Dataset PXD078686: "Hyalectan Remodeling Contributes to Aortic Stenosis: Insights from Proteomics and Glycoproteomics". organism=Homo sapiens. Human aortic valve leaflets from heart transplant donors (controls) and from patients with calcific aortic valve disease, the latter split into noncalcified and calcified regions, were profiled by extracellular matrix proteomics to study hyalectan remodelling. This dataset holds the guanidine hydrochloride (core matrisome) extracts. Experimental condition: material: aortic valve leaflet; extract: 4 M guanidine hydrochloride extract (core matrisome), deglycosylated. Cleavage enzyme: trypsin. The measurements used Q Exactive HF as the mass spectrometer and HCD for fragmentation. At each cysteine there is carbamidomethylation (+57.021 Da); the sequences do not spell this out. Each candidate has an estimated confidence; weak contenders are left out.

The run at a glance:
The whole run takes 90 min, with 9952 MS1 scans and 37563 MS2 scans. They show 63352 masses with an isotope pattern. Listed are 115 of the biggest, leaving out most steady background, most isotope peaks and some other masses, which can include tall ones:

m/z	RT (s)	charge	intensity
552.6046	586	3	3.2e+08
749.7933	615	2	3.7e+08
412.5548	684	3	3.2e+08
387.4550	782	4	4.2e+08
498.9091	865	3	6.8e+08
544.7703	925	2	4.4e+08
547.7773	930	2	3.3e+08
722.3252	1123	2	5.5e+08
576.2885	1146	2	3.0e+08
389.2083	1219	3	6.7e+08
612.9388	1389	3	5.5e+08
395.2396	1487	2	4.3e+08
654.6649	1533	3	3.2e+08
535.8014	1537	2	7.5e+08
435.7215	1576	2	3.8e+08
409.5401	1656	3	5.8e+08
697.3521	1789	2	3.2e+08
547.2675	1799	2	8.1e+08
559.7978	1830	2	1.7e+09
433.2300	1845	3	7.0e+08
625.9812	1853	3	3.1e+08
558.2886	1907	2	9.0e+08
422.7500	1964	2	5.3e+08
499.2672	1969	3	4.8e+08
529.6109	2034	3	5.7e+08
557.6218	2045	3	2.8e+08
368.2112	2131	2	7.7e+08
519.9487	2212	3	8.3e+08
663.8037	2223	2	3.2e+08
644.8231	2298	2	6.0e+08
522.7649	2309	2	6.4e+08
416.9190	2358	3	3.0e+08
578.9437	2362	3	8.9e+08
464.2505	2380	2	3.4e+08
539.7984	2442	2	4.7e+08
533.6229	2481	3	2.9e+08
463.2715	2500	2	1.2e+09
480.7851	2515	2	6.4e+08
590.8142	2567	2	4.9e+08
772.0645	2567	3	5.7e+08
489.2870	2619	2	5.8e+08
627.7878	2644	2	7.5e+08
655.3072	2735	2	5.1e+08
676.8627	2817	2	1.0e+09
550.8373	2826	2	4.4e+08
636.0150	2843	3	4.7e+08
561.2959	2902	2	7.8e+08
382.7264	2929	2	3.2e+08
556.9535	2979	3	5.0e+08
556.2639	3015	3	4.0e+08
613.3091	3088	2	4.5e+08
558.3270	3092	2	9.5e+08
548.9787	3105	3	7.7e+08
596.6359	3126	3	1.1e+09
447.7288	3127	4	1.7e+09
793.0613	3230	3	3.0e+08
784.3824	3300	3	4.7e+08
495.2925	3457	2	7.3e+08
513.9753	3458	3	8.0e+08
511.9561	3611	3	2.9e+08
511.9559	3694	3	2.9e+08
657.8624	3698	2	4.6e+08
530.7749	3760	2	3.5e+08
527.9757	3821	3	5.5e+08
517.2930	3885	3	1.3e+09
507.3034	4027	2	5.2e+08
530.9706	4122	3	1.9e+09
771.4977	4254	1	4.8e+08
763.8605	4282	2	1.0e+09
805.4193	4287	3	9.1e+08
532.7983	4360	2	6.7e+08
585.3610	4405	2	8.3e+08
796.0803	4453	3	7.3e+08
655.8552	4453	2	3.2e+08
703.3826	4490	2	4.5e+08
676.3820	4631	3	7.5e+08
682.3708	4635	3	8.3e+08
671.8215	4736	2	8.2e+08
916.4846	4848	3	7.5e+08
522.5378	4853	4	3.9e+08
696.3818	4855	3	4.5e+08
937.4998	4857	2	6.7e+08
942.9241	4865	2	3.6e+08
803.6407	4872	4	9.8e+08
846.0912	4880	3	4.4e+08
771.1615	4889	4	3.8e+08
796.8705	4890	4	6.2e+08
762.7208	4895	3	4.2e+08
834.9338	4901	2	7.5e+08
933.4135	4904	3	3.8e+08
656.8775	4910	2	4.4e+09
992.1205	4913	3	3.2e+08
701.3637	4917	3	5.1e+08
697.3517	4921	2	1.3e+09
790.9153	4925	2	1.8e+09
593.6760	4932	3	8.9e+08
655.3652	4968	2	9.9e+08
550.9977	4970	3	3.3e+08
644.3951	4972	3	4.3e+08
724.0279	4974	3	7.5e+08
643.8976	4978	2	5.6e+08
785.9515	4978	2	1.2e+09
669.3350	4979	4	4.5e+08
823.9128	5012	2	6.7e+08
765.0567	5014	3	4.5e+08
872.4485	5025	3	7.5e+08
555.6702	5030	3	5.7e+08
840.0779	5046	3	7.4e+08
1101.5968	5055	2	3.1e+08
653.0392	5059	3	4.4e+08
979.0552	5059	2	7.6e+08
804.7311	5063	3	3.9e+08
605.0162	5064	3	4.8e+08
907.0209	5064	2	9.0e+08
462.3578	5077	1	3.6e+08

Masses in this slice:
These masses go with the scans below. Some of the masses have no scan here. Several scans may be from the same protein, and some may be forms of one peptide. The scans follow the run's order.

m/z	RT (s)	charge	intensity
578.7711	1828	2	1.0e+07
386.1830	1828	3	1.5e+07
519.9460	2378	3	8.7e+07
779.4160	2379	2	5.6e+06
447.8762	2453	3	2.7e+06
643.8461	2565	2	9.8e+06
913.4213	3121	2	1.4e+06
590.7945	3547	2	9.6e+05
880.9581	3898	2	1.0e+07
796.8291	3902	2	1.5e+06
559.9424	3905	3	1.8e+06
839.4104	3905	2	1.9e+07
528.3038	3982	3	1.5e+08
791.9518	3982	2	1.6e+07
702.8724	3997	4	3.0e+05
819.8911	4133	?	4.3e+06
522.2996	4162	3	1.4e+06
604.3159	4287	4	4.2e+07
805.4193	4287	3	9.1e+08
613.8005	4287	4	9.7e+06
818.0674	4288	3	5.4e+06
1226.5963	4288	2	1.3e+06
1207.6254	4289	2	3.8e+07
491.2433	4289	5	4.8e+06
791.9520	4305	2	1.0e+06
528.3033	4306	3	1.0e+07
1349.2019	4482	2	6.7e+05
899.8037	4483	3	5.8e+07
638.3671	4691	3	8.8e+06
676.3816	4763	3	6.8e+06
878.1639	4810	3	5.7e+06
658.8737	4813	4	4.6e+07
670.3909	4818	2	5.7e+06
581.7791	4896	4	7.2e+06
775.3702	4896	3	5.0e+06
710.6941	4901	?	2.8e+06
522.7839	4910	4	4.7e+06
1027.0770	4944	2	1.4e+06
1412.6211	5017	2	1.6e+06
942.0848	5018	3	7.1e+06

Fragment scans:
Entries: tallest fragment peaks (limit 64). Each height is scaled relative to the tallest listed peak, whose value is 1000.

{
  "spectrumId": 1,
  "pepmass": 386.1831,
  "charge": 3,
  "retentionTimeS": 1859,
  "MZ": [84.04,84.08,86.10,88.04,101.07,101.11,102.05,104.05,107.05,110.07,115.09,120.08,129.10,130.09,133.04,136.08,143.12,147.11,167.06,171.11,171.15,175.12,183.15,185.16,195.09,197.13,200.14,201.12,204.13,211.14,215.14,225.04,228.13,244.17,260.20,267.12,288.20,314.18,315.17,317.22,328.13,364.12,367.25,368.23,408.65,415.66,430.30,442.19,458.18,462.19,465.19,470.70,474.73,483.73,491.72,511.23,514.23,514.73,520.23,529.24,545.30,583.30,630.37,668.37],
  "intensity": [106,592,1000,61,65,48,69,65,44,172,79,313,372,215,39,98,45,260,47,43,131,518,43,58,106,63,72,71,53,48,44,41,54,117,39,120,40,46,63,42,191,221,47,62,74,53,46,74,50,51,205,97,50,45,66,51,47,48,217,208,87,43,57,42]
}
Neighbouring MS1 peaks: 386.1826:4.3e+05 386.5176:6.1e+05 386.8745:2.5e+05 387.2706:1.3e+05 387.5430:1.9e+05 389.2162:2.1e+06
Annotation: 147.11 y1 | 260.20 y2 | 317.22 y3 | 430.30 y4 | 529.24 y9++ | 129.10 y1-H2O | 130.09 y1-NH3 | 470.70 y8-H2O++ | 520.23 y9-H2O++ | 171.15 a2 | 84.04 immonium Q-NH3 | 84.08 immonium K-NH3 | 86.10 immonium L/I | 101.07 immonium Q | 101.11 immonium K | 133.04 immonium C(cam)
Putative peptide: VVQCSDLGLK + a calcium ion in place of two protons (+37.947 Da) (site open) (prob. 0.90)

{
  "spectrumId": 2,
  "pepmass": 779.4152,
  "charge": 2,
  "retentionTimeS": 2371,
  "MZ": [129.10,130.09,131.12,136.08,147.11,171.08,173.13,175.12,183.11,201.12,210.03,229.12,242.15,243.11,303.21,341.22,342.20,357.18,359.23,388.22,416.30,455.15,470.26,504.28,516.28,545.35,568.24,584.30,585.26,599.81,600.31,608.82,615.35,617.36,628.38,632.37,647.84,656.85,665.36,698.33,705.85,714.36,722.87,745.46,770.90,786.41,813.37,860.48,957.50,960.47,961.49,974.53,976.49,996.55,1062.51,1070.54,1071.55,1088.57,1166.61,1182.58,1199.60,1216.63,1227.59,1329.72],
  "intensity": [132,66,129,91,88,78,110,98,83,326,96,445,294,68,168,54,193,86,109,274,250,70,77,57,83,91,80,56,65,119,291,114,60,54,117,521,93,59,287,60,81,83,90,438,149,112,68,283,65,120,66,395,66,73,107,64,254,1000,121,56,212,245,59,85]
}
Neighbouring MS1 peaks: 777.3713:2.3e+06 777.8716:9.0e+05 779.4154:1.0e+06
Annotation: 147.11 y1 | 303.21 y2 | 416.30 y3 | 632.37 y5 | 745.46 y6 | 860.48 y7 | 974.53 y8 | 1088.57 y9 | 1216.63 y10 | 608.82 y10++ | 1329.72 y11 | 665.36 y11++ | 722.87 y12++ | 229.12 b2 | 342.20 b3 | 470.26 b4 | 584.30 b5 | 813.37 b7 | 129.10 y1-H2O | 130.09 y1-NH3 | 615.35 y5-NH3 | 957.50 y8-NH3 | 1071.55 y9-NH3 | 1199.60 y10-NH3 | 599.81 y10-H2O++ | 600.31 y10-NH3++ | 656.85 y11-NH3++ | 714.36 y12-NH3++ | 201.12 a2 | 770.90 precursor-NH3++ | 242.15 internal-LQ | 243.11 internal-QN | 357.18 internal-DLQ
Putative peptide: LDLQNNDISELRK (prob. 0.99)

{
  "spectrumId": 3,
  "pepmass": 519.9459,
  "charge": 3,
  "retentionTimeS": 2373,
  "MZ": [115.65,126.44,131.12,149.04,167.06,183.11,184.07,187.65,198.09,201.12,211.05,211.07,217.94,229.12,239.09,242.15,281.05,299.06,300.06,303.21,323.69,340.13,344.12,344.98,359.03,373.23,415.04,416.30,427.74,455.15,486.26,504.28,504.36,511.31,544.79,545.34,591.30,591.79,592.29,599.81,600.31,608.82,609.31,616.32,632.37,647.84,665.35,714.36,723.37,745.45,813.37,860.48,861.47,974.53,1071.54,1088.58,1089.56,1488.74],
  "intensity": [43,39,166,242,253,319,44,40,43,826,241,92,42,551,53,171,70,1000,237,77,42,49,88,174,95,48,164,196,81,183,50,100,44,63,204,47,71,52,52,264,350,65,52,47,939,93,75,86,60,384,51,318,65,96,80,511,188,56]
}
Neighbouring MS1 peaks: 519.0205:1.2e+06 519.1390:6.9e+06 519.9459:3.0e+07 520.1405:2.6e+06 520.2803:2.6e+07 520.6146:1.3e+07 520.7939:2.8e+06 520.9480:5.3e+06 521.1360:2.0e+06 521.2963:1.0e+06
The same neutral mass as scan 2, in a different charge state and at about the same time. Recurring here: that scan's y3, y5, y6, y7, y8, y9, y10++ and y11++.
Annotation: 303.21 y2 | 416.30 y3 | 545.34 y4 | 632.37 y5 | 745.45 y6 | 373.23 y6++ | 860.48 y7 | 974.53 y8 | 1088.58 y9 | 544.79 y9++ | 608.82 y10++ | 665.35 y11++ | 229.12 b2 | 813.37 b7 | 1071.54 y9-NH3 | 599.81 y10-H2O++ | 600.31 y10-NH3++ | 714.36 y12-NH3++ | 201.12 a2 | 242.15 internal-LQ | 344.12 internal-NND | 486.26 internal-SELR
Putative peptide: LDLQNNDISELRK (prob. 0.99)

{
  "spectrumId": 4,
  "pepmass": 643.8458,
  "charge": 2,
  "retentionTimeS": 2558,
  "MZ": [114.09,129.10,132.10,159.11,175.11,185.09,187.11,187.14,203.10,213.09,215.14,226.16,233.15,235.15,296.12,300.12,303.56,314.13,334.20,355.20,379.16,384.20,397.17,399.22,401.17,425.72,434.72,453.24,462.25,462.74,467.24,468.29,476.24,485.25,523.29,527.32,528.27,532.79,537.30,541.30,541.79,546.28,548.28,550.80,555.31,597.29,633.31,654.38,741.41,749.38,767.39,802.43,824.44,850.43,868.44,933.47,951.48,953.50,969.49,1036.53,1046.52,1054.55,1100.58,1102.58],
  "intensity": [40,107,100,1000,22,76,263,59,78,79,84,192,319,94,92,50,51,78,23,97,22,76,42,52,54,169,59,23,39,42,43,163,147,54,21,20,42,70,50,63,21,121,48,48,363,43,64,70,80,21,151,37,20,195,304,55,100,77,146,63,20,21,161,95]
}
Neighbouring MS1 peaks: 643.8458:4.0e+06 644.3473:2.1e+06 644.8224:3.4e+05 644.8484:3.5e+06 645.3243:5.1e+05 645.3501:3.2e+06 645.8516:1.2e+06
Annotation: 132.10 y1 | 233.15 y2 | 334.20 y3 | 546.28 y5 | 633.31 y6 | 1100.58 y10 | 550.80 y10++ | 187.11 b2 | 541.30 b5 | 654.38 b6 | 741.41 b7 | 953.50 b9 | 1054.55 b10 | 114.09 y1-H2O | 215.14 y2-H2O | 528.27 y5-H2O | 541.79 y10-H2O++ | 523.29 b5-H2O | 1036.53 b10-H2O | 159.11 a2 | 175.11 internal-TT-CO | 185.09 internal-SP | 203.10 internal-TT | 213.09 internal-PD | 226.16 internal-PK | 296.12 internal-PDT-H2O | 300.12 internal-SPD | 314.13 internal-PDT | 355.20 internal-PKE | 401.17 internal-SPDT | 555.31 internal-PKEIS
Putative peptide: SVPKEISPDTTL (prob. 0.99)

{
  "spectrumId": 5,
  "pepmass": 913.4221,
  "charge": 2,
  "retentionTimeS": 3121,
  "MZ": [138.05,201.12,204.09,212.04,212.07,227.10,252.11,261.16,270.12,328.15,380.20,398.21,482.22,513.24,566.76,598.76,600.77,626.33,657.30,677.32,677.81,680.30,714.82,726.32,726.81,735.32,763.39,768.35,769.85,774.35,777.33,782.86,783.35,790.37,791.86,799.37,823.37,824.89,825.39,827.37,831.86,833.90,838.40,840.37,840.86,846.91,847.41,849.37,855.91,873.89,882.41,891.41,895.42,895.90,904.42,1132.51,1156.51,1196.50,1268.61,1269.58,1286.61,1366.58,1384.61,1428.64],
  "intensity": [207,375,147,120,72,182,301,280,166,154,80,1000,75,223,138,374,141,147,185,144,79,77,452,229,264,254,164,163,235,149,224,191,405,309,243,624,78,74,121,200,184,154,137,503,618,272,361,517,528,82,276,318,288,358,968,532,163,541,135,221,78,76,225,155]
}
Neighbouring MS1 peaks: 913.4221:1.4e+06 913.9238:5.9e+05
Annotation: 261.16 y2 | 398.21 y3 | 513.24 y4 | 626.33 y5 | 763.39 y6 | 799.37 y13++ | 855.91 y14++ | 600.77 b10++ | 657.30 b11++ | 1428.64 b12 | 714.82 b12++ | 783.35 b13++ | 840.37 b14++ | 380.20 y3-H2O | 677.32 y11-H2O++ | 677.81 y11-NH3++ | 790.37 y13-H2O++ | 846.91 y14-H2O++ | 847.41 y14-NH3++ | 774.35 b13-H2O++ | 831.86 b14-NH3++ | 201.12 a2 | 904.42 precursor-H2O++ | 227.10 internal-PE | 252.11 internal-HN | 328.15 internal-PET
Putative peptide: DLPETLNELHLDHNK with a calcium ion in place of two protons (+37.947 Da) (unlocalised) (prob. 0.90)

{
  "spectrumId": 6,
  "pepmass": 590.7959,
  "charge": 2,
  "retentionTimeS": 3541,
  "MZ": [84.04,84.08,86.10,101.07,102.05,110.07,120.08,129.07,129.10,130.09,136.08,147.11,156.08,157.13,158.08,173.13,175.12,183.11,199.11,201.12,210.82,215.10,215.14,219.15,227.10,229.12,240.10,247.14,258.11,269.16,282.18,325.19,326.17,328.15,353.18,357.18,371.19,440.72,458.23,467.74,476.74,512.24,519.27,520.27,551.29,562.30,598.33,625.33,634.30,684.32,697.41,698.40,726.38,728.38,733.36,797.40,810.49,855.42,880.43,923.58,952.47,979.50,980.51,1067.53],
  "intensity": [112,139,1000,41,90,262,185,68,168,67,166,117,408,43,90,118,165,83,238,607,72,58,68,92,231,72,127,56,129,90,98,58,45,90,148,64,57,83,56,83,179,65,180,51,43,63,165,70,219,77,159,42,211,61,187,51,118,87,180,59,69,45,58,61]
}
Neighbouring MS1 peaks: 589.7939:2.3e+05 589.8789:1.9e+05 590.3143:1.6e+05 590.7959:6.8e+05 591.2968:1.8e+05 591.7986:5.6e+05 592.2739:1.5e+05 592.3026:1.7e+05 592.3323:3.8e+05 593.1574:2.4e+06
Annotation: 156.08 y1 | 269.16 y2 | 512.24 y4 | 625.33 y5 | 726.38 y6 | 855.42 y7 | 952.47 y8 | 476.74 y8++ | 229.12 b2 | 326.17 b3 | 467.74 y8-H2O++ | 201.12 a2 | 328.15 internal-PET | 357.18 internal-LNE | 458.23 internal-ETLN | 684.32 internal-PETLNE | 84.04 immonium E-H2O | 86.10 immonium L/I | 102.05 immonium E | 110.07 immonium H
Putative peptide: DLPETLNELH (prob. 0.99)

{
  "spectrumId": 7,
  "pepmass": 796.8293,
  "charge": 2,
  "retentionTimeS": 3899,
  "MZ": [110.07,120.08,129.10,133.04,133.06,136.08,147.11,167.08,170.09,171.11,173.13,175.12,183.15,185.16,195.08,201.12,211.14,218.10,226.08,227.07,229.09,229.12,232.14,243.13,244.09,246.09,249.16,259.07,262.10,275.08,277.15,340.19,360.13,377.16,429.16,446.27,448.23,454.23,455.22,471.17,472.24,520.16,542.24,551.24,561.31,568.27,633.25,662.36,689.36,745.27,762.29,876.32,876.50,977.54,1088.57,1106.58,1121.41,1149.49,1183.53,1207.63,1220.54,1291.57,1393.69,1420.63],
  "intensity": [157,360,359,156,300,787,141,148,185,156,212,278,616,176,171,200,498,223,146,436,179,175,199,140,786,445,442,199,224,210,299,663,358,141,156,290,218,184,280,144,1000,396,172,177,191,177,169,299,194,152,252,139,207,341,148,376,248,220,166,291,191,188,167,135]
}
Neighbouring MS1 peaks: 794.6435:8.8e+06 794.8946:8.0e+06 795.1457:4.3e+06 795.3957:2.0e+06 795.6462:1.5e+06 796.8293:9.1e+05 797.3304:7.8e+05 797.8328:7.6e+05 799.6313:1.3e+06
Annotation: 133.06 y1 | 262.10 y2 | 472.24 y4 | 246.09 b2 | 360.13 b3 | 520.16 b4 | 633.25 b5 | 762.29 b6 | 1121.41 b10 | 244.09 y2-H2O | 454.23 y4-H2O | 455.22 y4-NH3 | 568.27 y5-H2O | 745.27 b6-NH3 | 218.10 a2 | 229.09 internal-GGN | 340.19 internal-PLE | 133.04 immonium C(cam)
Putative peptide: NMNCIEMGGNPLEN (prob. 0.99)

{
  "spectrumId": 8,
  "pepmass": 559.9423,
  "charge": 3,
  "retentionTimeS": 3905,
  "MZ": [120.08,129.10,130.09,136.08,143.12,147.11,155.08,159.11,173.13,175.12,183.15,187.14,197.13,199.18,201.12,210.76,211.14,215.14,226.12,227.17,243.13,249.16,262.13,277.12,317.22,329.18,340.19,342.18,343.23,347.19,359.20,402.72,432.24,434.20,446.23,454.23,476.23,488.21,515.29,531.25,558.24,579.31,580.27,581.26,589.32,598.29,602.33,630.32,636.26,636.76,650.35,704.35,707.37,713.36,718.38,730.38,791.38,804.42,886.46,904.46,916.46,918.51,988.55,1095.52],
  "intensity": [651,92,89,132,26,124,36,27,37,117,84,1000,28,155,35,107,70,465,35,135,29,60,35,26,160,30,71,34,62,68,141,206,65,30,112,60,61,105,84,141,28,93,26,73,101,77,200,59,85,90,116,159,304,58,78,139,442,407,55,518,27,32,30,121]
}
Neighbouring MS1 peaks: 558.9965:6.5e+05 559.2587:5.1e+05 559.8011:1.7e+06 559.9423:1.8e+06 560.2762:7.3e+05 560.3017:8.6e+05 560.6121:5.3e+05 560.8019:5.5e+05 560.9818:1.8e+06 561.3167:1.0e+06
Annotation: 147.11 y1 | 317.22 y3 | 159.11 y3++ | 432.24 y4 | 579.31 y5 | 650.35 y6 | 707.37 y7 | 804.42 y8 | 402.72 y8++ | 211.14 b2 | 340.19 b3 | 454.23 b4 | 598.29 b6 | 129.10 y1-H2O | 130.09 y1-NH3 | 580.27 b6-H2O | 581.26 b6-NH3 | 183.15 a2 | 226.12 internal-PGA | 488.21 internal-PGAFD | 120.08 immonium F
Putative peptide: PLENSGFEPGAFDGLK (prob. 0.99)

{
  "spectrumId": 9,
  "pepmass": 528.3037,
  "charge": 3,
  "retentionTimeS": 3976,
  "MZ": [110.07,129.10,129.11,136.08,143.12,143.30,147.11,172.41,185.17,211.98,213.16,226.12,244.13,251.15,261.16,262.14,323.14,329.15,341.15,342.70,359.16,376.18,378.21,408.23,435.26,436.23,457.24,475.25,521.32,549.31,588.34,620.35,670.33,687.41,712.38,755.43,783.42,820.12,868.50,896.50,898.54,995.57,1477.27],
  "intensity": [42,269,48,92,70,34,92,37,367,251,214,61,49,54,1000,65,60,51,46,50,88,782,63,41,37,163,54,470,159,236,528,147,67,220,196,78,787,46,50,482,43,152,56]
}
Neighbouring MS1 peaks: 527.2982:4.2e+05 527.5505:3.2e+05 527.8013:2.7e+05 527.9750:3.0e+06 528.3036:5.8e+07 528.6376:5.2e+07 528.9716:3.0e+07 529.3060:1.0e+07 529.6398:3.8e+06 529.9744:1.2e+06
Annotation: 147.11 y1 | 261.16 y2 | 376.18 y3 | 475.25 y4 | 588.34 y5 | 687.41 y6 | 436.23 b4 | 549.31 b5 | 712.38 b6 | 783.42 b7 | 896.50 b8 | 995.57 b9 | 129.10 y1-H2O | 244.13 y2-NH3 | 359.16 y3-NH3 | 457.24 y4-H2O | 143.12 a2 | 521.32 a5 | 868.50 a8 | 185.17 internal-LV-CO | 213.16 internal-LV | 251.15 internal-HL | 329.15 internal-VN[+0.9840]N | 110.07 immonium H | 136.08 immonium Y
Putative peptide: GLQHLYALVLVN[+0.9840]NK (prob. 0.90) / GLQHLYALVLVNN[+0.9840]K (prob. 0.10)
Same sequence; the site is what is uncertain.

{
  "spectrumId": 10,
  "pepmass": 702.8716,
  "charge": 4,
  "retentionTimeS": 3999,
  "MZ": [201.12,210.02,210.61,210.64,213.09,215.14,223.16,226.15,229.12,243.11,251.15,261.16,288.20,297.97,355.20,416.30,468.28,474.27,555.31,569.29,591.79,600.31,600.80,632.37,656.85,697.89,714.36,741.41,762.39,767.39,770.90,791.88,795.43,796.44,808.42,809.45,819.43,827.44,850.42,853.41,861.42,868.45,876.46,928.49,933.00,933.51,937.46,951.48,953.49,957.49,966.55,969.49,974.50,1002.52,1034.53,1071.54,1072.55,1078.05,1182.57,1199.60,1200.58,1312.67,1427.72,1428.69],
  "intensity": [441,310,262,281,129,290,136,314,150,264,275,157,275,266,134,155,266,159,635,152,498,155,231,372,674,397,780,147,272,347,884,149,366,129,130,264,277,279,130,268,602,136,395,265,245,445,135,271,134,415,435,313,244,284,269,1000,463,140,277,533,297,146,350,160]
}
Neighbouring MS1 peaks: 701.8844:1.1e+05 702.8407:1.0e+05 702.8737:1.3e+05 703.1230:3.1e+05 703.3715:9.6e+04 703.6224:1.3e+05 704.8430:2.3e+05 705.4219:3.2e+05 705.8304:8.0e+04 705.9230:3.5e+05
Annotation: 416.30 y3 | 632.37 y5 | 957.49 y8 | 1071.54 y9 | 1199.60 y10 | 600.31 y10++ | 1312.67 y11 | 656.85 y11++ | 1427.72 y12 | 714.36 y12++ | 770.90 y13++ | 827.44 y14++ | 928.49 y16++ | 1034.53 y18++ | 1078.05 y19++ | 741.41 b7 | 953.49 b9 | 1182.57 y10-NH3 | 591.79 y10-NH3++ | 762.39 y13-NH3++ | 569.29 b11-H2O++ | 796.44 b15-H2O++ | 201.12 internal-IS | 213.09 internal-PD | 215.14 internal-TL | 226.15 internal-PK | 229.12 internal-LD | 243.11 internal-QN | 355.20 internal-PKE | 468.28 internal-PKEI | 555.31 internal-PKEIS
Putative peptide: SVPKEISPDTTLLDLQNN[-17.0265]DISELRK (prob. 0.55) / SVPKEISPDTTLLDLQN[-17.0265]NDISELRK (prob. 0.15)
Same sequence; the site is what is uncertain.

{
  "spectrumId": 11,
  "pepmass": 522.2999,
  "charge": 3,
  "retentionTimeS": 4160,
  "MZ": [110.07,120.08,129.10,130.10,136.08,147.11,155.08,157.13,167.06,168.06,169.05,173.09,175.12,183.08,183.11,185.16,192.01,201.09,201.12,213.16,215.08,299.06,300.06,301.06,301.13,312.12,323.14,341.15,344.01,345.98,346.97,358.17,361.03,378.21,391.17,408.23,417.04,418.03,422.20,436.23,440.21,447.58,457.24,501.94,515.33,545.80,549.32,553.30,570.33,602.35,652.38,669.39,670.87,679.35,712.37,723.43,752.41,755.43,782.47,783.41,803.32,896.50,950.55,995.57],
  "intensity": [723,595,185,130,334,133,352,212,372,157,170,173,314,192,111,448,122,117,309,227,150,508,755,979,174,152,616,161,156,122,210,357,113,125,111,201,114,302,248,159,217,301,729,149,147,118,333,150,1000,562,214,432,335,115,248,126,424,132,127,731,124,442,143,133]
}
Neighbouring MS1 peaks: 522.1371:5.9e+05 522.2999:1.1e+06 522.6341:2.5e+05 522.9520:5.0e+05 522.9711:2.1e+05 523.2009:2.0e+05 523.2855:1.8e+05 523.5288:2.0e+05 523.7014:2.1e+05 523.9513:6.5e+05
Annotation: 147.11 y1 | 358.17 y3 | 457.24 y4 | 570.33 y5 | 669.39 y6 | 436.23 b4 | 549.32 b5 | 712.37 b6 | 783.41 b7 | 896.50 b8 | 995.57 b9 | 129.10 y1-H2O | 341.15 y3-NH3 | 440.21 y4-NH3 | 553.30 y5-NH3 | 652.38 b12-H2O++ | 110.07 immonium H | 136.08 immonium Y
Putative peptide: GLQHLYALVLVNN[-17.0265]K (prob. 0.35) / GLQHLYALVLVN[-17.0265]NK (prob. 0.35)
Same sequence; the site is what is uncertain.

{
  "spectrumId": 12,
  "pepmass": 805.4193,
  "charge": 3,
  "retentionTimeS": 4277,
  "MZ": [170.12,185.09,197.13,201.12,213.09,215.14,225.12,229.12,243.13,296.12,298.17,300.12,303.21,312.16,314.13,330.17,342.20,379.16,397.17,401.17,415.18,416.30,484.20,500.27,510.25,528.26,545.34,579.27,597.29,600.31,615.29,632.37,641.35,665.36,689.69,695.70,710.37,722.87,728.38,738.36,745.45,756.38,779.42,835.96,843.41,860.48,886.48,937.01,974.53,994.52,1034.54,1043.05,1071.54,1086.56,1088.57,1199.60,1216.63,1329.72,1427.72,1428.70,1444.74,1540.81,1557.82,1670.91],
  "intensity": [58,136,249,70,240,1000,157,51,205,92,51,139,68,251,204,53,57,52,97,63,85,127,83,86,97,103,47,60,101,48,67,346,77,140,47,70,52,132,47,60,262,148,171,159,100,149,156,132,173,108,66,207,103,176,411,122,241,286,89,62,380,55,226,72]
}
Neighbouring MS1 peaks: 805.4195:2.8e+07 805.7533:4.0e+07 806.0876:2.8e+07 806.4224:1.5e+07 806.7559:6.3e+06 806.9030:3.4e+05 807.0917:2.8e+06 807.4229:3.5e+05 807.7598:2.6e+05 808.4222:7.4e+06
Compared with scan 3, the neutral mass is about 856.42 Da heavier. Recurring here: that scan's y3, y4, y5, y6, y7, y8, y9 and y11++.
Annotation: 303.21 y2 | 416.30 y3 | 545.34 y4 | 632.37 y5 | 745.45 y6 | 860.48 y7 | 974.53 y8 | 1088.57 y9 | 1216.63 y10 | 1329.72 y11 | 665.36 y11++ | 1444.74 y12 | 722.87 y12++ | 1557.82 y13 | 779.42 y13++ | 1670.91 y14 | 835.96 y14++ | 886.48 y15++ | 937.01 y16++ | 994.52 y17++ | 1043.05 y18++ | 695.70 y18+++ | 1086.56 y19++ | 243.13 b2 | 330.17 b3 | 1071.54 y9-NH3 | 1199.60 y10-NH3 | 600.31 y10-NH3++ | 1427.72 y12-NH3 | 1540.81 y13-NH3 | 1034.54 y18-NH3++ | 225.12 b2-H2O | 312.16 b3-H2O | 215.14 a2 | 185.09 internal-SP | 201.12 internal-IS | 213.09 internal-PD | 229.12 internal-LD | 296.12 internal-PDT-H2O | 298.17 internal-ISP | 300.12 internal-SPD | 314.13 internal-PDT | 342.20 internal-LLD | 401.17 internal-SPDT | 415.18 internal-PDTT | 528.26 internal-PDTTL | 641.35 internal-PDTTLL
Putative peptide: EISPDTTLLDLQNNDISELRK (prob. 0.99)

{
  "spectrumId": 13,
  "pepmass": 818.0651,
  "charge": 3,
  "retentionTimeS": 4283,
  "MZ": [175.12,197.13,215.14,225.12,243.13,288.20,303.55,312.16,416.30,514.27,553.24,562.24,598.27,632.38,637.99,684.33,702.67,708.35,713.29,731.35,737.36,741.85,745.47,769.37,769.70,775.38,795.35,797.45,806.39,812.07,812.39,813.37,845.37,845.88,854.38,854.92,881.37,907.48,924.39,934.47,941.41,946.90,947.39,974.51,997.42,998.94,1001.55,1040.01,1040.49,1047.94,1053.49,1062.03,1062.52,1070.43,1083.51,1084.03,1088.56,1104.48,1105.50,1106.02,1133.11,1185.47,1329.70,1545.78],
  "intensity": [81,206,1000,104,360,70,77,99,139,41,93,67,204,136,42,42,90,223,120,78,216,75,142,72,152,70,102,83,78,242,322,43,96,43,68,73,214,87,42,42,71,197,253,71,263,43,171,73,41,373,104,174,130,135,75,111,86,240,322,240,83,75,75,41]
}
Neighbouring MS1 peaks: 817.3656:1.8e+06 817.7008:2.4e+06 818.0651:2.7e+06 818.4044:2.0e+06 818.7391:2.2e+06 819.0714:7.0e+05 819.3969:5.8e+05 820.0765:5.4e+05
Compared with scan 12, the neutral mass is about 37.94 Da heavier. Shared peaks include that scan's b2, y3, y5, y6, y8, y9 and y11. Moved by the same mass, divided by the ion's charge: scan 12's y12++ to 741.85, y14++ to 854.92, y18++ to 1062.03, y18+++ to 708.35.
Annotation: 416.30 y3 | 632.38 y5 | 745.47 y6 | 974.51 y8 | 1088.56 y9 | 1329.70 y11 | 741.85 y12++ | 854.92 y14++ | 1062.03 y18++ | 708.35 y18+++ | 243.13 b2 | 1053.49 y18-NH3++ | 225.12 b2-H2O | 312.16 b3-H2O | 215.14 a2 | 812.07 precursor-H2O+++ | 812.39 precursor-NH3+++
Putative peptide: EISPDTTLLDLQNNDISELRK, carrying a calcium ion in place of two protons (+37.947 Da) at an undetermined site (prob. 0.90)

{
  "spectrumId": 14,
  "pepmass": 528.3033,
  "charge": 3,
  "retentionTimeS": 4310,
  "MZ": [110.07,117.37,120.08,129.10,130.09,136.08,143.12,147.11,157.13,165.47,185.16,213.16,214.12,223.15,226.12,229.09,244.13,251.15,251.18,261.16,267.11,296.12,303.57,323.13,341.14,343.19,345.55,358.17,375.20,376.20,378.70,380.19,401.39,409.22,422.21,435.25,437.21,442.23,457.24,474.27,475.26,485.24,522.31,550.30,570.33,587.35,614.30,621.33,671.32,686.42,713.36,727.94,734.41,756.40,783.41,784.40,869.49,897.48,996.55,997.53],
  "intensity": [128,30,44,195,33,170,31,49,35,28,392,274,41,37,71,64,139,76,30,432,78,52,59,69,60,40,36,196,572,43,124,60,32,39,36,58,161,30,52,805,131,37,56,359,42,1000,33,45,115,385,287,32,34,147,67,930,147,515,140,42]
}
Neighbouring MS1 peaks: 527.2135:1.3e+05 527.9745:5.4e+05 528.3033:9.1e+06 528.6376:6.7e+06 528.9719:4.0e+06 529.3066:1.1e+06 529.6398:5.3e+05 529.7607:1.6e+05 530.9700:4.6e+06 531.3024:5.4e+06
Annotation: 147.11 y1 | 261.16 y2 | 375.20 y3 | 474.27 y4 | 587.35 y5 | 686.42 y6 | 437.21 b4 | 550.30 b5 | 713.36 b6 | 784.40 b7 | 897.48 b8 | 996.55 b9 | 129.10 y1-H2O | 130.09 y1-NH3 | 244.13 y2-NH3 | 358.17 y3-NH3 | 457.24 y4-NH3 | 570.33 y5-NH3 | 143.12 a2 | 756.40 a7 | 869.49 a8 | 522.31 precursor-H2O+++ | 185.16 internal-LV-CO | 213.16 internal-LV | 214.12 internal-VN | 229.09 internal-NN | 251.15 internal-HL | 267.11 internal-Q[+0.9840]H | 380.19 internal-LQ[+0.9840]H | 110.07 immonium H | 136.08 immonium Y
Putative peptide: GLQ[+0.9840]HLYALVLVNNK (prob. 0.90)

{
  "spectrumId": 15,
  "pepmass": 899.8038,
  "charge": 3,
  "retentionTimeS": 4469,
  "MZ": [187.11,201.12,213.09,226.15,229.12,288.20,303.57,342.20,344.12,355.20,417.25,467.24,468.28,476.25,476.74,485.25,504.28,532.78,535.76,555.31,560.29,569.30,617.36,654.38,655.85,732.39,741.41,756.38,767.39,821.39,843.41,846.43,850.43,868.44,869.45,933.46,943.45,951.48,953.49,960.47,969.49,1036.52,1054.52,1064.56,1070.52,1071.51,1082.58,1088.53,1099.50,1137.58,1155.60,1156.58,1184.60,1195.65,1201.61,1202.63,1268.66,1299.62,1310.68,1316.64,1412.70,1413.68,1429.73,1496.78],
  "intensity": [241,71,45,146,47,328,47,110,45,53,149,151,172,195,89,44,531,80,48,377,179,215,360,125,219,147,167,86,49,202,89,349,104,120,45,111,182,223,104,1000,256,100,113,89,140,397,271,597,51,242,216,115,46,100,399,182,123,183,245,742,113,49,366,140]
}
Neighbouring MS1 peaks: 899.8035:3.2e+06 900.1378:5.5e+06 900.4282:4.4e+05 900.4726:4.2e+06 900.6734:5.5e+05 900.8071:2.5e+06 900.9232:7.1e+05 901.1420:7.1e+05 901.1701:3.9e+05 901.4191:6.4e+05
Compared with scan 4, the neutral mass is about 1410.71 Da heavier. Shared peaks include that scan's b2, b6, b7 and b9.
Annotation: 288.20 y2 | 417.25 y3 | 504.28 y4 | 617.36 y5 | 732.39 y6 | 846.43 y7 | 960.47 y8 | 1088.53 y9 | 1201.61 y10 | 1316.64 y11 | 1429.73 y12 | 187.11 b2 | 654.38 b6 | 741.41 b7 | 953.49 b9 | 1155.60 b11 | 1268.66 b12 | 1496.78 b14 | 943.45 y8-NH3 | 1070.52 y9-H2O | 1071.51 y9-NH3 | 535.76 y9-H2O++ | 1184.60 y10-NH3 | 1299.62 y11-NH3 | 1412.70 y12-NH3 | 1036.52 b10-H2O | 1137.58 b11-H2O | 569.30 b11-H2O++ | 201.12 internal-IS | 213.09 internal-PD | 226.15 internal-PK | 229.12 internal-LD | 342.20 internal-LLD | 344.12 internal-NND | 355.20 internal-PKE | 468.28 internal-PKEI | 555.31 internal-PKEIS
Putative peptide: SVPKEISPDTTLLDLQNNDISELR (prob. 0.99)

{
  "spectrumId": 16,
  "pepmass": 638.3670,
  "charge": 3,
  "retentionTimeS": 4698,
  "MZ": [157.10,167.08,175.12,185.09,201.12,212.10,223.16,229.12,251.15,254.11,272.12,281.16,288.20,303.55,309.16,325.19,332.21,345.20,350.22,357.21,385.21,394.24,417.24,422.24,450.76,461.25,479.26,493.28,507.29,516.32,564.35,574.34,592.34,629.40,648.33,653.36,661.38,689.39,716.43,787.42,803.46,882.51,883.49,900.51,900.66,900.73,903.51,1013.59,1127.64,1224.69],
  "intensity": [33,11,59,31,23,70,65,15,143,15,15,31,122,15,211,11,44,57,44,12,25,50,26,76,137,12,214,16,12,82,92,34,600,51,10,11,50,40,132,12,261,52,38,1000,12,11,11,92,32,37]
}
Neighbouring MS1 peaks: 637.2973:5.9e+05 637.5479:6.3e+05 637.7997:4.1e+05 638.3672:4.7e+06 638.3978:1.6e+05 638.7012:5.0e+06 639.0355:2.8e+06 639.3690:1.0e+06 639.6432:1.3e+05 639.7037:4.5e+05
Annotation: 175.12 y1 | 288.20 y2 | 417.24 y3 | 516.32 y4 | 629.40 y5 | 716.43 y6 | 803.46 y7 | 450.76 y8++ | 1127.64 y10 | 1224.69 y11 | 661.38 y12++ | 251.15 b2 | 350.22 b3 | 479.26 b4 | 592.34 b5 | 689.39 b6 | 345.20 b6++ | 1013.59 b9 | 507.29 b9++ | 882.51 y8-H2O | 883.49 y8-NH3 | 332.21 b3-H2O | 461.25 b4-H2O | 574.34 b5-H2O | 223.16 a2 | 564.35 a5 | 157.10 internal-PS-CO | 167.08 internal-PS-H2O | 185.09 internal-PS | 201.12 internal-SL | 212.10 internal-PN | 229.12 internal-VE | 254.11 internal-PSS-H2O | 272.12 internal-PSS | 309.16 internal-PPN | 325.19 internal-PNL | 385.21 internal-LPSS | 422.24 internal-IPPN
Putative peptide: HLVEIPPNLPSSLVELR (prob. 0.99)

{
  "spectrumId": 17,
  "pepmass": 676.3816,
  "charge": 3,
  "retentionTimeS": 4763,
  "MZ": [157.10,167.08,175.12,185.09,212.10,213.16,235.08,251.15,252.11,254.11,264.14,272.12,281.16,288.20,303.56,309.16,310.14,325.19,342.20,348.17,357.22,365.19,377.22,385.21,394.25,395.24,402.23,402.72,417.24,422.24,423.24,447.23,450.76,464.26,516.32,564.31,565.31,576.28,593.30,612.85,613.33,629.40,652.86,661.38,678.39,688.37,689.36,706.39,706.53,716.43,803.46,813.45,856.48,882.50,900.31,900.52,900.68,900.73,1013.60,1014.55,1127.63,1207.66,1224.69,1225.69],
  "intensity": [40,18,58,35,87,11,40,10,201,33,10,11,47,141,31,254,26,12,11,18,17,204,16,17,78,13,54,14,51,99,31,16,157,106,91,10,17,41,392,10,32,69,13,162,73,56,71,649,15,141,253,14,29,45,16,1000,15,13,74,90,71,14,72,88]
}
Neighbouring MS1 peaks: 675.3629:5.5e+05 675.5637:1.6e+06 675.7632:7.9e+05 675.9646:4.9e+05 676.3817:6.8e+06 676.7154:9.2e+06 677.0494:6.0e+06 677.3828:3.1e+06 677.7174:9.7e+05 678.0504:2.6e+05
Against scan 16, the neutral mass is about 114.04 Da heavier. Shared peaks include that scan's y2, y3, y4, y5, y6, y7, y8++ and y12++. Shifted by that mass, divided by the ion's charge: that scan's b2 to 365.19 (b3 here), b3 to 464.26 (b4 here), b4 to 593.30 (b5 here), b5 to 706.39 (b6 here), b6++ to 402.23 (b7++ here).
Annotation: 175.12 y1 | 288.20 y2 | 417.24 y3 | 516.32 y4 | 629.40 y5 | 716.43 y6 | 803.46 y7 | 900.52 y8 | 450.76 y8++ | 1013.60 y9 | 661.38 y12++ | 252.11 b2 | 365.19 b3 | 464.26 b4 | 593.30 b5 | 706.39 b6 | 402.23 b7++ | 1014.55 b9 | 1127.63 b10 | 564.31 b10++ | 1224.69 b11 | 612.85 b11++ | 652.86 y12-NH3++ | 235.08 b2-NH3 | 348.17 b3-NH3 | 447.23 b4-NH3 | 576.28 b5-NH3 | 688.37 b6-H2O | 689.36 b6-NH3 | 882.50 b8-H2O | 1207.66 b11-NH3 | 565.31 a5 | 678.39 a6 | 157.10 internal-PS-CO | 167.08 internal-PS-H2O | 185.09 internal-PS | 212.10 internal-PN | 213.16 internal-LV | 251.15 internal-HL | 254.11 internal-PSS-H2O | 272.12 internal-PSS | 309.16 internal-PPN | 325.19 internal-PNL | 342.20 internal-LVE | 385.21 internal-LPSS | 422.24 internal-IPPN | 1225.69 b11 isotope
Putative peptide: NHLVEIPPNLPSSLVELR (prob. 0.99)

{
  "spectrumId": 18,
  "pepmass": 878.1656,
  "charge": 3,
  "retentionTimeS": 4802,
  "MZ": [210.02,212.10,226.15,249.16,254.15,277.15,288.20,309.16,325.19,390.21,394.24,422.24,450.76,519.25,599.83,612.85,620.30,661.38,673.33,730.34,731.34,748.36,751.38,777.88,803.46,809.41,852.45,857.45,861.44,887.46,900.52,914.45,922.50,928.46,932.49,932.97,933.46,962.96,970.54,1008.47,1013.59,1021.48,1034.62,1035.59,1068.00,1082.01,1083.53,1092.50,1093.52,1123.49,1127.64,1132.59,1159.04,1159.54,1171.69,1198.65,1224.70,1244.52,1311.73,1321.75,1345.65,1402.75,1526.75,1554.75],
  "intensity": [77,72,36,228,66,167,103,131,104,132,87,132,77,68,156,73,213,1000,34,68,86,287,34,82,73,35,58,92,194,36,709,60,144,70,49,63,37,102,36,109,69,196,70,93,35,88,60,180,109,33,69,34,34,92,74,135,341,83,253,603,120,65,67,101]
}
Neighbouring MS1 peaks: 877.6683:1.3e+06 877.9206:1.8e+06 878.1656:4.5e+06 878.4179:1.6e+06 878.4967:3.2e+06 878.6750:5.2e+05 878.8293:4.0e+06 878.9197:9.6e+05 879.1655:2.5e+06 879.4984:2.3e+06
Against scan 17, this peptide measures about 605.35 Da heavier. Recurring here: that scan's y2, y7, y8, y8++, y9 and y12++. Moved by the same mass: scan 17's b2 to 857.45 (b7 here), b3 to 970.54 (b8 here), b5 to 1198.65 (b10 here), b6 to 1311.73 (b11 here).
Annotation: 288.20 y2 | 803.46 y7 | 900.52 y8 | 450.76 y8++ | 1013.59 y9 | 1127.64 y10 | 1224.70 y11 | 612.85 y11++ | 1321.75 y12 | 661.38 y12++ | 277.15 b2 | 857.45 b7 | 970.54 b8 | 1198.65 b10 | 599.83 b10++ | 1311.73 b11 | 249.16 a2 | 212.10 internal-PN | 309.16 internal-PPN | 325.19 internal-PNL | 422.24 internal-IPPN
Putative peptide: LYISKN[+0.9840]HLVEIPPNLPSSLVELR (prob. 0.90)

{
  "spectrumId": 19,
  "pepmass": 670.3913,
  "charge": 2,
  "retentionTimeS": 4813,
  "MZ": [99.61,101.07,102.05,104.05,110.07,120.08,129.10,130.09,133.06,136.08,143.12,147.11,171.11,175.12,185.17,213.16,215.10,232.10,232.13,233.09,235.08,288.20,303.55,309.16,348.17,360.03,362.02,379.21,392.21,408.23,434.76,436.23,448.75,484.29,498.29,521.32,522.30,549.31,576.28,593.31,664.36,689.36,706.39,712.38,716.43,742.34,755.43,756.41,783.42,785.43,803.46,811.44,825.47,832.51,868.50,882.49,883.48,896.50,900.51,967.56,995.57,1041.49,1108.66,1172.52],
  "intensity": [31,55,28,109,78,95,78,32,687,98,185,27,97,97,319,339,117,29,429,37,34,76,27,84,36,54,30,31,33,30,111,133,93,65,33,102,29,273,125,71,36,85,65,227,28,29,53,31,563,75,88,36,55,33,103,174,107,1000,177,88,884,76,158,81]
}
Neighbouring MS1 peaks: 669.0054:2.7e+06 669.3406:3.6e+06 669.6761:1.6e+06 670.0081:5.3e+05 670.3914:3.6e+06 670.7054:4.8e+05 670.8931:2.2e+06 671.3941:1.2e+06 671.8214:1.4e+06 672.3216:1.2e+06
Relative to scan 9, this peptide measures about 243.12 Da lighter. Recurring here: scan 9's b4, b5, b6, b7, b8 and b9. Moved by the same mass: scan 9's y3 to 133.06 (y1 here), y4 to 232.13 (y2 here).
Annotation: 133.06 y1 | 232.13 y2 | 171.11 b2 | 436.23 b4 | 549.31 b5 | 712.38 b6 | 783.42 b7 | 392.21 b7++ | 896.50 b8 | 448.75 b8++ | 995.57 b9 | 498.29 b9++ | 1108.66 b10 | 215.10 y2-NH3 | 143.12 a2 | 521.32 a5 | 868.50 a8 | 185.17 internal-LV-CO | 213.16 internal-LV | 379.21 internal-LQH | 101.07 immonium Q | 110.07 immonium H | 136.08 immonium Y
Putative peptide: GLQHLYALVLVN (prob. 0.99)

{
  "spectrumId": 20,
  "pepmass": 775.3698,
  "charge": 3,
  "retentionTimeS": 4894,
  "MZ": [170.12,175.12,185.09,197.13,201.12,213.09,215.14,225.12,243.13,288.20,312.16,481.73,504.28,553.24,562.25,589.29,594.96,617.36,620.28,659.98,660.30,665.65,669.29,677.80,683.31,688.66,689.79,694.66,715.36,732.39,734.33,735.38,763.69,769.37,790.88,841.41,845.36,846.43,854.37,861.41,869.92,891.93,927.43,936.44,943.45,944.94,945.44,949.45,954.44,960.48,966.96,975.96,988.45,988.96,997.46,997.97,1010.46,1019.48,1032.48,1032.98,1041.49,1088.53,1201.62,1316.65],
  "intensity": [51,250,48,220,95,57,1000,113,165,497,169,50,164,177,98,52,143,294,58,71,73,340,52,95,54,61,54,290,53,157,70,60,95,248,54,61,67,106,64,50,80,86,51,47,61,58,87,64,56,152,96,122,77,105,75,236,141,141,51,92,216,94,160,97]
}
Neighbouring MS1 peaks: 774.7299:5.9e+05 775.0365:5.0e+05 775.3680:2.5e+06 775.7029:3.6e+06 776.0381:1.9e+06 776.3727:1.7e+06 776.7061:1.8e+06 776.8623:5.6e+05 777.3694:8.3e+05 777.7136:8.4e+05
Compared with scan 13, this peptide measures about 128.09 Da lighter. Shared peaks include scan 13's b2. Moved by the same mass: scan 13's y3 to 288.20 (y2 here), y5 to 504.28 (y4 here), y8 to 846.43 (y7 here), y9 to 960.48 (y8 here), y11 to 1201.62 (y10 here).
Annotation: 175.12 y1 | 288.20 y2 | 504.28 y4 | 617.36 y5 | 732.39 y6 | 846.43 y7 | 960.48 y8 | 1088.53 y9 | 1201.62 y10 | 677.80 y11++ | 790.88 y13++ | 841.41 y14++ | 891.93 y15++ | 949.45 y16++ | 997.97 y17++ | 665.65 y17+++ | 1041.49 y18++ | 694.66 y18+++ | 243.13 b2 | 715.36 y6-NH3 | 943.45 y8-NH3 | 669.29 y11-NH3++ | 988.96 y17-H2O++ | 1032.48 y18-H2O++ | 1032.98 y18-NH3++ | 225.12 b2-H2O | 312.16 b3-H2O | 215.14 a2 | 769.37 precursor-H2O+++ | 185.09 internal-SP | 201.12 internal-IS | 213.09 internal-PD
Putative peptide: EISPDTTLLDLQNNDISELR with a calcium ion in place of two protons (+37.947 Da); the site is not settled (prob. 0.90)

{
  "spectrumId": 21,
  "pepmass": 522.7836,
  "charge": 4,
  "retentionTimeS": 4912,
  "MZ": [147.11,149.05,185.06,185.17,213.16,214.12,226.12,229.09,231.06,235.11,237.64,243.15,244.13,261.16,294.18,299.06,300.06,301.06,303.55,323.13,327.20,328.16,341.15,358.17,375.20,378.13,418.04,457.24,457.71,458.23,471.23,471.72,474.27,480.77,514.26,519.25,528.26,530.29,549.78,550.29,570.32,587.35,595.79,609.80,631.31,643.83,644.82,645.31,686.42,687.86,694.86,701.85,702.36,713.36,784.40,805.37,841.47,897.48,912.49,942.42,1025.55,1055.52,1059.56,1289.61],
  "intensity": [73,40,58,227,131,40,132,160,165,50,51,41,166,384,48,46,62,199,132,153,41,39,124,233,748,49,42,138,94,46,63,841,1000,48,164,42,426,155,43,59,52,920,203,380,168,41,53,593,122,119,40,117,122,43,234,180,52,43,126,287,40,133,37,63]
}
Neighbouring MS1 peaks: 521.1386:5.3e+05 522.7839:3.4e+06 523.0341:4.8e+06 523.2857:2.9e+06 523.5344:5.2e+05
Relative to scan 14, this peptide measures about 505.22 Da heavier. Shared peaks include scan 14's y1, y2, y3, y4, y5 and y6. Shifted by that mass: scan 14's b4 to 942.42 (b8 here), b5 to 1055.52 (b9 here), b7 to 1289.61 (b11 here).
Annotation: 147.11 y1 | 261.16 y2 | 375.20 y3 | 474.27 y4 | 237.64 y4++ | 587.35 y5 | 294.18 y5++ | 686.42 y6 | 231.06 b2 | 378.13 b3 | 805.37 b7 | 942.42 b8 | 471.72 b8++ | 1055.52 b9 | 528.26 b9++ | 609.80 b10++ | 1289.61 b11 | 645.31 b11++ | 701.85 b12++ | 243.15 y2-H2O | 244.13 y2-NH3 | 358.17 y3-NH3 | 457.24 y4-NH3 | 570.32 y5-NH3 | 519.25 b9-H2O++ | 185.17 internal-LV-CO | 213.16 internal-LV | 214.12 internal-VN | 229.09 internal-NN | 235.11 internal-YA | 327.20 internal-LVN | 328.16 internal-VNN | 702.36 b12++ isotope
Putative peptide: DDFKGLQ[+0.9840]HLYALVLVNNK (prob. 0.95)

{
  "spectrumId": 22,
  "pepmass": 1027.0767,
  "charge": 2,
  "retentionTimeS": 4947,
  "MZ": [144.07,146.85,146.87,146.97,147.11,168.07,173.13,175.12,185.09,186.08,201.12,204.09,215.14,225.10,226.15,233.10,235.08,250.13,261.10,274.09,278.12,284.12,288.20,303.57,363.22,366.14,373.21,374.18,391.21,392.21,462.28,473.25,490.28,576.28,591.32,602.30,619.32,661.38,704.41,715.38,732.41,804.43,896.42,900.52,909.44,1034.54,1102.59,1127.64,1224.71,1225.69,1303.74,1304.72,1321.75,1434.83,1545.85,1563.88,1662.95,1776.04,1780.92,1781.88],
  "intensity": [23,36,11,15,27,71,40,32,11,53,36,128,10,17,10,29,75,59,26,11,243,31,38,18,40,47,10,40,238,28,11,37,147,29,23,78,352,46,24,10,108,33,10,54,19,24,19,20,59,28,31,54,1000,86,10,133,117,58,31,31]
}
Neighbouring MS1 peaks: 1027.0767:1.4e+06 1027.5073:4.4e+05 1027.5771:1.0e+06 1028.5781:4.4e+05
Relative to scan 17, this peptide measures about 26.02 Da heavier. Shared peaks include scan 17's y1, y2, y8 and y12++. Shifted by that mass: that scan's b2 to 278.12, b3 to 391.21, b4 to 490.28, b5 to 619.32, b6 to 732.41.
Annotation: 175.12 y1 | 288.20 y2 | 900.52 y8 | 1127.64 y10 | 1321.75 y12 | 661.38 y12++ | 1434.83 y13 | 1563.88 y14 | 1662.95 y15 | 1776.04 y16 | 278.12 b2 | 391.21 b3 | 490.28 b4 | 619.32 b5 | 732.41 b6 | 1303.74 y12-H2O | 1304.72 y12-NH3 | 1545.85 y14-H2O | 261.10 b2-NH3 | 374.18 b3-NH3 | 473.25 b4-NH3 | 602.30 b5-NH3 | 715.38 b6-NH3 | 250.13 a2 | 363.22 a3 | 462.28 a4 | 704.41 a6 | 173.13 internal-SL-CO | 185.09 internal-PS | 201.12 internal-SL
Putative peptide: [+26.0157]-NHLVEIPPNLPSSLVELR (prob. 0.85)

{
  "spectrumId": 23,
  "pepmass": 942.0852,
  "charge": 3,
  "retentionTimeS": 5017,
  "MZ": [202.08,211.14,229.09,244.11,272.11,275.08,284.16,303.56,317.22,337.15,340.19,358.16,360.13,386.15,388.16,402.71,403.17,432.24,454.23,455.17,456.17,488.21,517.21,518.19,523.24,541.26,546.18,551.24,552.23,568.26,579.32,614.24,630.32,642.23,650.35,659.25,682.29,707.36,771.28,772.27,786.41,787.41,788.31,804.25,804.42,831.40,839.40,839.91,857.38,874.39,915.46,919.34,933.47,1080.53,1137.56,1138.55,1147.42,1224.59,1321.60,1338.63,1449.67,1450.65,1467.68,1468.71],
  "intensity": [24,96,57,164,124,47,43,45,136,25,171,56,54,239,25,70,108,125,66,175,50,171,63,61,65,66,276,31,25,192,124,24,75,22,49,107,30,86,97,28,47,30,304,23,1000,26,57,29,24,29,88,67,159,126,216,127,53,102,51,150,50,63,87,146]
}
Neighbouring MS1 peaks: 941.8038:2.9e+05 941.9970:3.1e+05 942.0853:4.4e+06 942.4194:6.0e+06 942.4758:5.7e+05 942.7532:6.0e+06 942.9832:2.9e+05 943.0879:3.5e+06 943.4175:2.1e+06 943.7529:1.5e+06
Against scan 8, this peptide measures about 1146.43 Da heavier. Shared peaks include scan 8's y3, y4, y5, y6, y7, y8 and y8++.
Annotation: 317.22 y3 | 432.24 y4 | 579.32 y5 | 650.35 y6 | 707.36 y7 | 804.42 y8 | 402.71 y8++ | 933.47 y9 | 1080.53 y10 | 1137.56 y11 | 1224.59 y12 | 1338.63 y13 | 1467.68 y14 | 839.40 y16++ | 272.11 b2 | 386.15 b3 | 546.18 b4 | 659.25 b5 | 788.31 b6 | 919.34 b7 | 1147.42 b10 | 786.41 y8-H2O | 787.41 y8-NH3 | 915.46 y9-H2O | 1321.60 y13-NH3 | 1449.67 y14-H2O | 1450.65 y14-NH3 | 642.23 b5-NH3 | 771.28 b6-NH3 | 244.11 a2 | 358.16 a3 | 202.08 internal-NS | 211.14 internal-PL | 229.09 internal-GGN | 275.08 internal-NC | 340.19 internal-PLE | 360.13 internal-MGGN | 454.23 internal-NPLE | 488.21 internal-PGAFD | 517.21 internal-NCIE | 541.26 internal-PLENS
Putative peptide: [+26.0157]-NMNCIEMGGNPLENSGFEPGAFDGLK (prob. 0.90)

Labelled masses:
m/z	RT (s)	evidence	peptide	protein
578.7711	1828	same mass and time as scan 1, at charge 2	VVQCSDLGLK with a calcium ion in place of two protons (+37.947 Da); the site is not settled	BGN
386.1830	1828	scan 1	VVQCSDLGLK + a calcium ion in place of two protons (+37.947 Da) (site open)	BGN
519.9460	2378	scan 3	LDLQNNDISELRK	BGN
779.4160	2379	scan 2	LDLQNNDISELRK	BGN
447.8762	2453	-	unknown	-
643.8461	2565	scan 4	SVPKEISPDTTL	BGN
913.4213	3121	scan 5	DLPETLNELHLDHNK, carrying a calcium ion in place of two protons (+37.947 Da) at an undetermined site	BGN
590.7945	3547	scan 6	DLPETLNELH	BGN
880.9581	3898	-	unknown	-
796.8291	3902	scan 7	NMNCIEMGGNPLEN	BGN
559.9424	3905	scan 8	PLENSGFEPGAFDGLK	BGN
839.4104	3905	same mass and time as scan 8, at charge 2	PLENSGFEPGAFDGLK	BGN
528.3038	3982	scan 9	GLQHLYALVLVN[+0.9840]NK (site uncertain)	BGN
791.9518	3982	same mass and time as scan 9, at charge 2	GLQHLYALVLVN[+0.9840]NK (site uncertain)	BGN
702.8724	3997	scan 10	SVPKEISPDTTLLDLQNN[-17.0265]DISELRK (uncertain)	BGN, if the peptide is right
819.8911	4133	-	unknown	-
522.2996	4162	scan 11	GLQHLYALVLVNN[-17.0265]K (only a guess)	BGN, if the peptide is right
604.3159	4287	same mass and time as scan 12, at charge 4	EISPDTTLLDLQNNDISELRK	BGN
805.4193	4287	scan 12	EISPDTTLLDLQNNDISELRK	BGN
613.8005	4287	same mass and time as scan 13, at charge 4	EISPDTTLLDLQNNDISELRK, carrying a calcium ion in place of two protons (+37.947 Da) at an undetermined site	BGN
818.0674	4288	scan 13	EISPDTTLLDLQNNDISELRK and a calcium ion in place of two protons (+37.947 Da), position not fixed by the fragments	BGN
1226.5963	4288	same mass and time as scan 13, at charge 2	EISPDTTLLDLQNNDISELRK + a calcium ion in place of two protons (+37.947 Da) (site open)	BGN
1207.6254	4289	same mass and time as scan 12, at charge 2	EISPDTTLLDLQNNDISELRK	BGN
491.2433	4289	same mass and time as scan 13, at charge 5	EISPDTTLLDLQNNDISELRK and a calcium ion in place of two protons (+37.947 Da), position not fixed by the fragments	BGN
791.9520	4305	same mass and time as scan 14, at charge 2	GLQ[+0.9840]HLYALVLVNNK	BGN
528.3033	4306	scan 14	GLQ[+0.9840]HLYALVLVNNK	BGN
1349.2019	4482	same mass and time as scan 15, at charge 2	SVPKEISPDTTLLDLQNNDISELR	BGN
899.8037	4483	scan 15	SVPKEISPDTTLLDLQNNDISELR	BGN
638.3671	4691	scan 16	HLVEIPPNLPSSLVELR	BGN
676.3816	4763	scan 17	NHLVEIPPNLPSSLVELR	BGN
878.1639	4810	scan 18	LYISKN[+0.9840]HLVEIPPNLPSSLVELR	BGN
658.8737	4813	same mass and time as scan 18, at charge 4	LYISKN[+0.9840]HLVEIPPNLPSSLVELR	BGN
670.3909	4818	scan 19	GLQHLYALVLVN	BGN
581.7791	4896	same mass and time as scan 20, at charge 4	EISPDTTLLDLQNNDISELR with a calcium ion in place of two protons (+37.947 Da); the site is not settled	BGN
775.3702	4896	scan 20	EISPDTTLLDLQNNDISELR plus a calcium ion in place of two protons (+37.947 Da), site not determined	BGN
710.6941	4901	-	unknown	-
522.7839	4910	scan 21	DDFKGLQ[+0.9840]HLYALVLVNNK	BGN
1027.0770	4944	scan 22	[+26.0157]-NHLVEIPPNLPSSLVELR	BGN
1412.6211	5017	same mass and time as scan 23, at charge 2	[+26.0157]-NMNCIEMGGNPLENSGFEPGAFDGLK	BGN
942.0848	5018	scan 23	[+26.0157]-NMNCIEMGGNPLENSGFEPGAFDGLK	BGN

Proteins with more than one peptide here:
- Scans 1, 2, 3, 4, 5, 6, 7, 8, 9, 12, 13, 14, 15, 16, 17, 18, 19, 20, 21, 22 and 23: 17 peptides of Biglycan (BGN, P21810). These scans cover residues 73-125, 143-165, 184-209 and 226-240 of its 368 residues. Scans 10 and 11 may belong here too.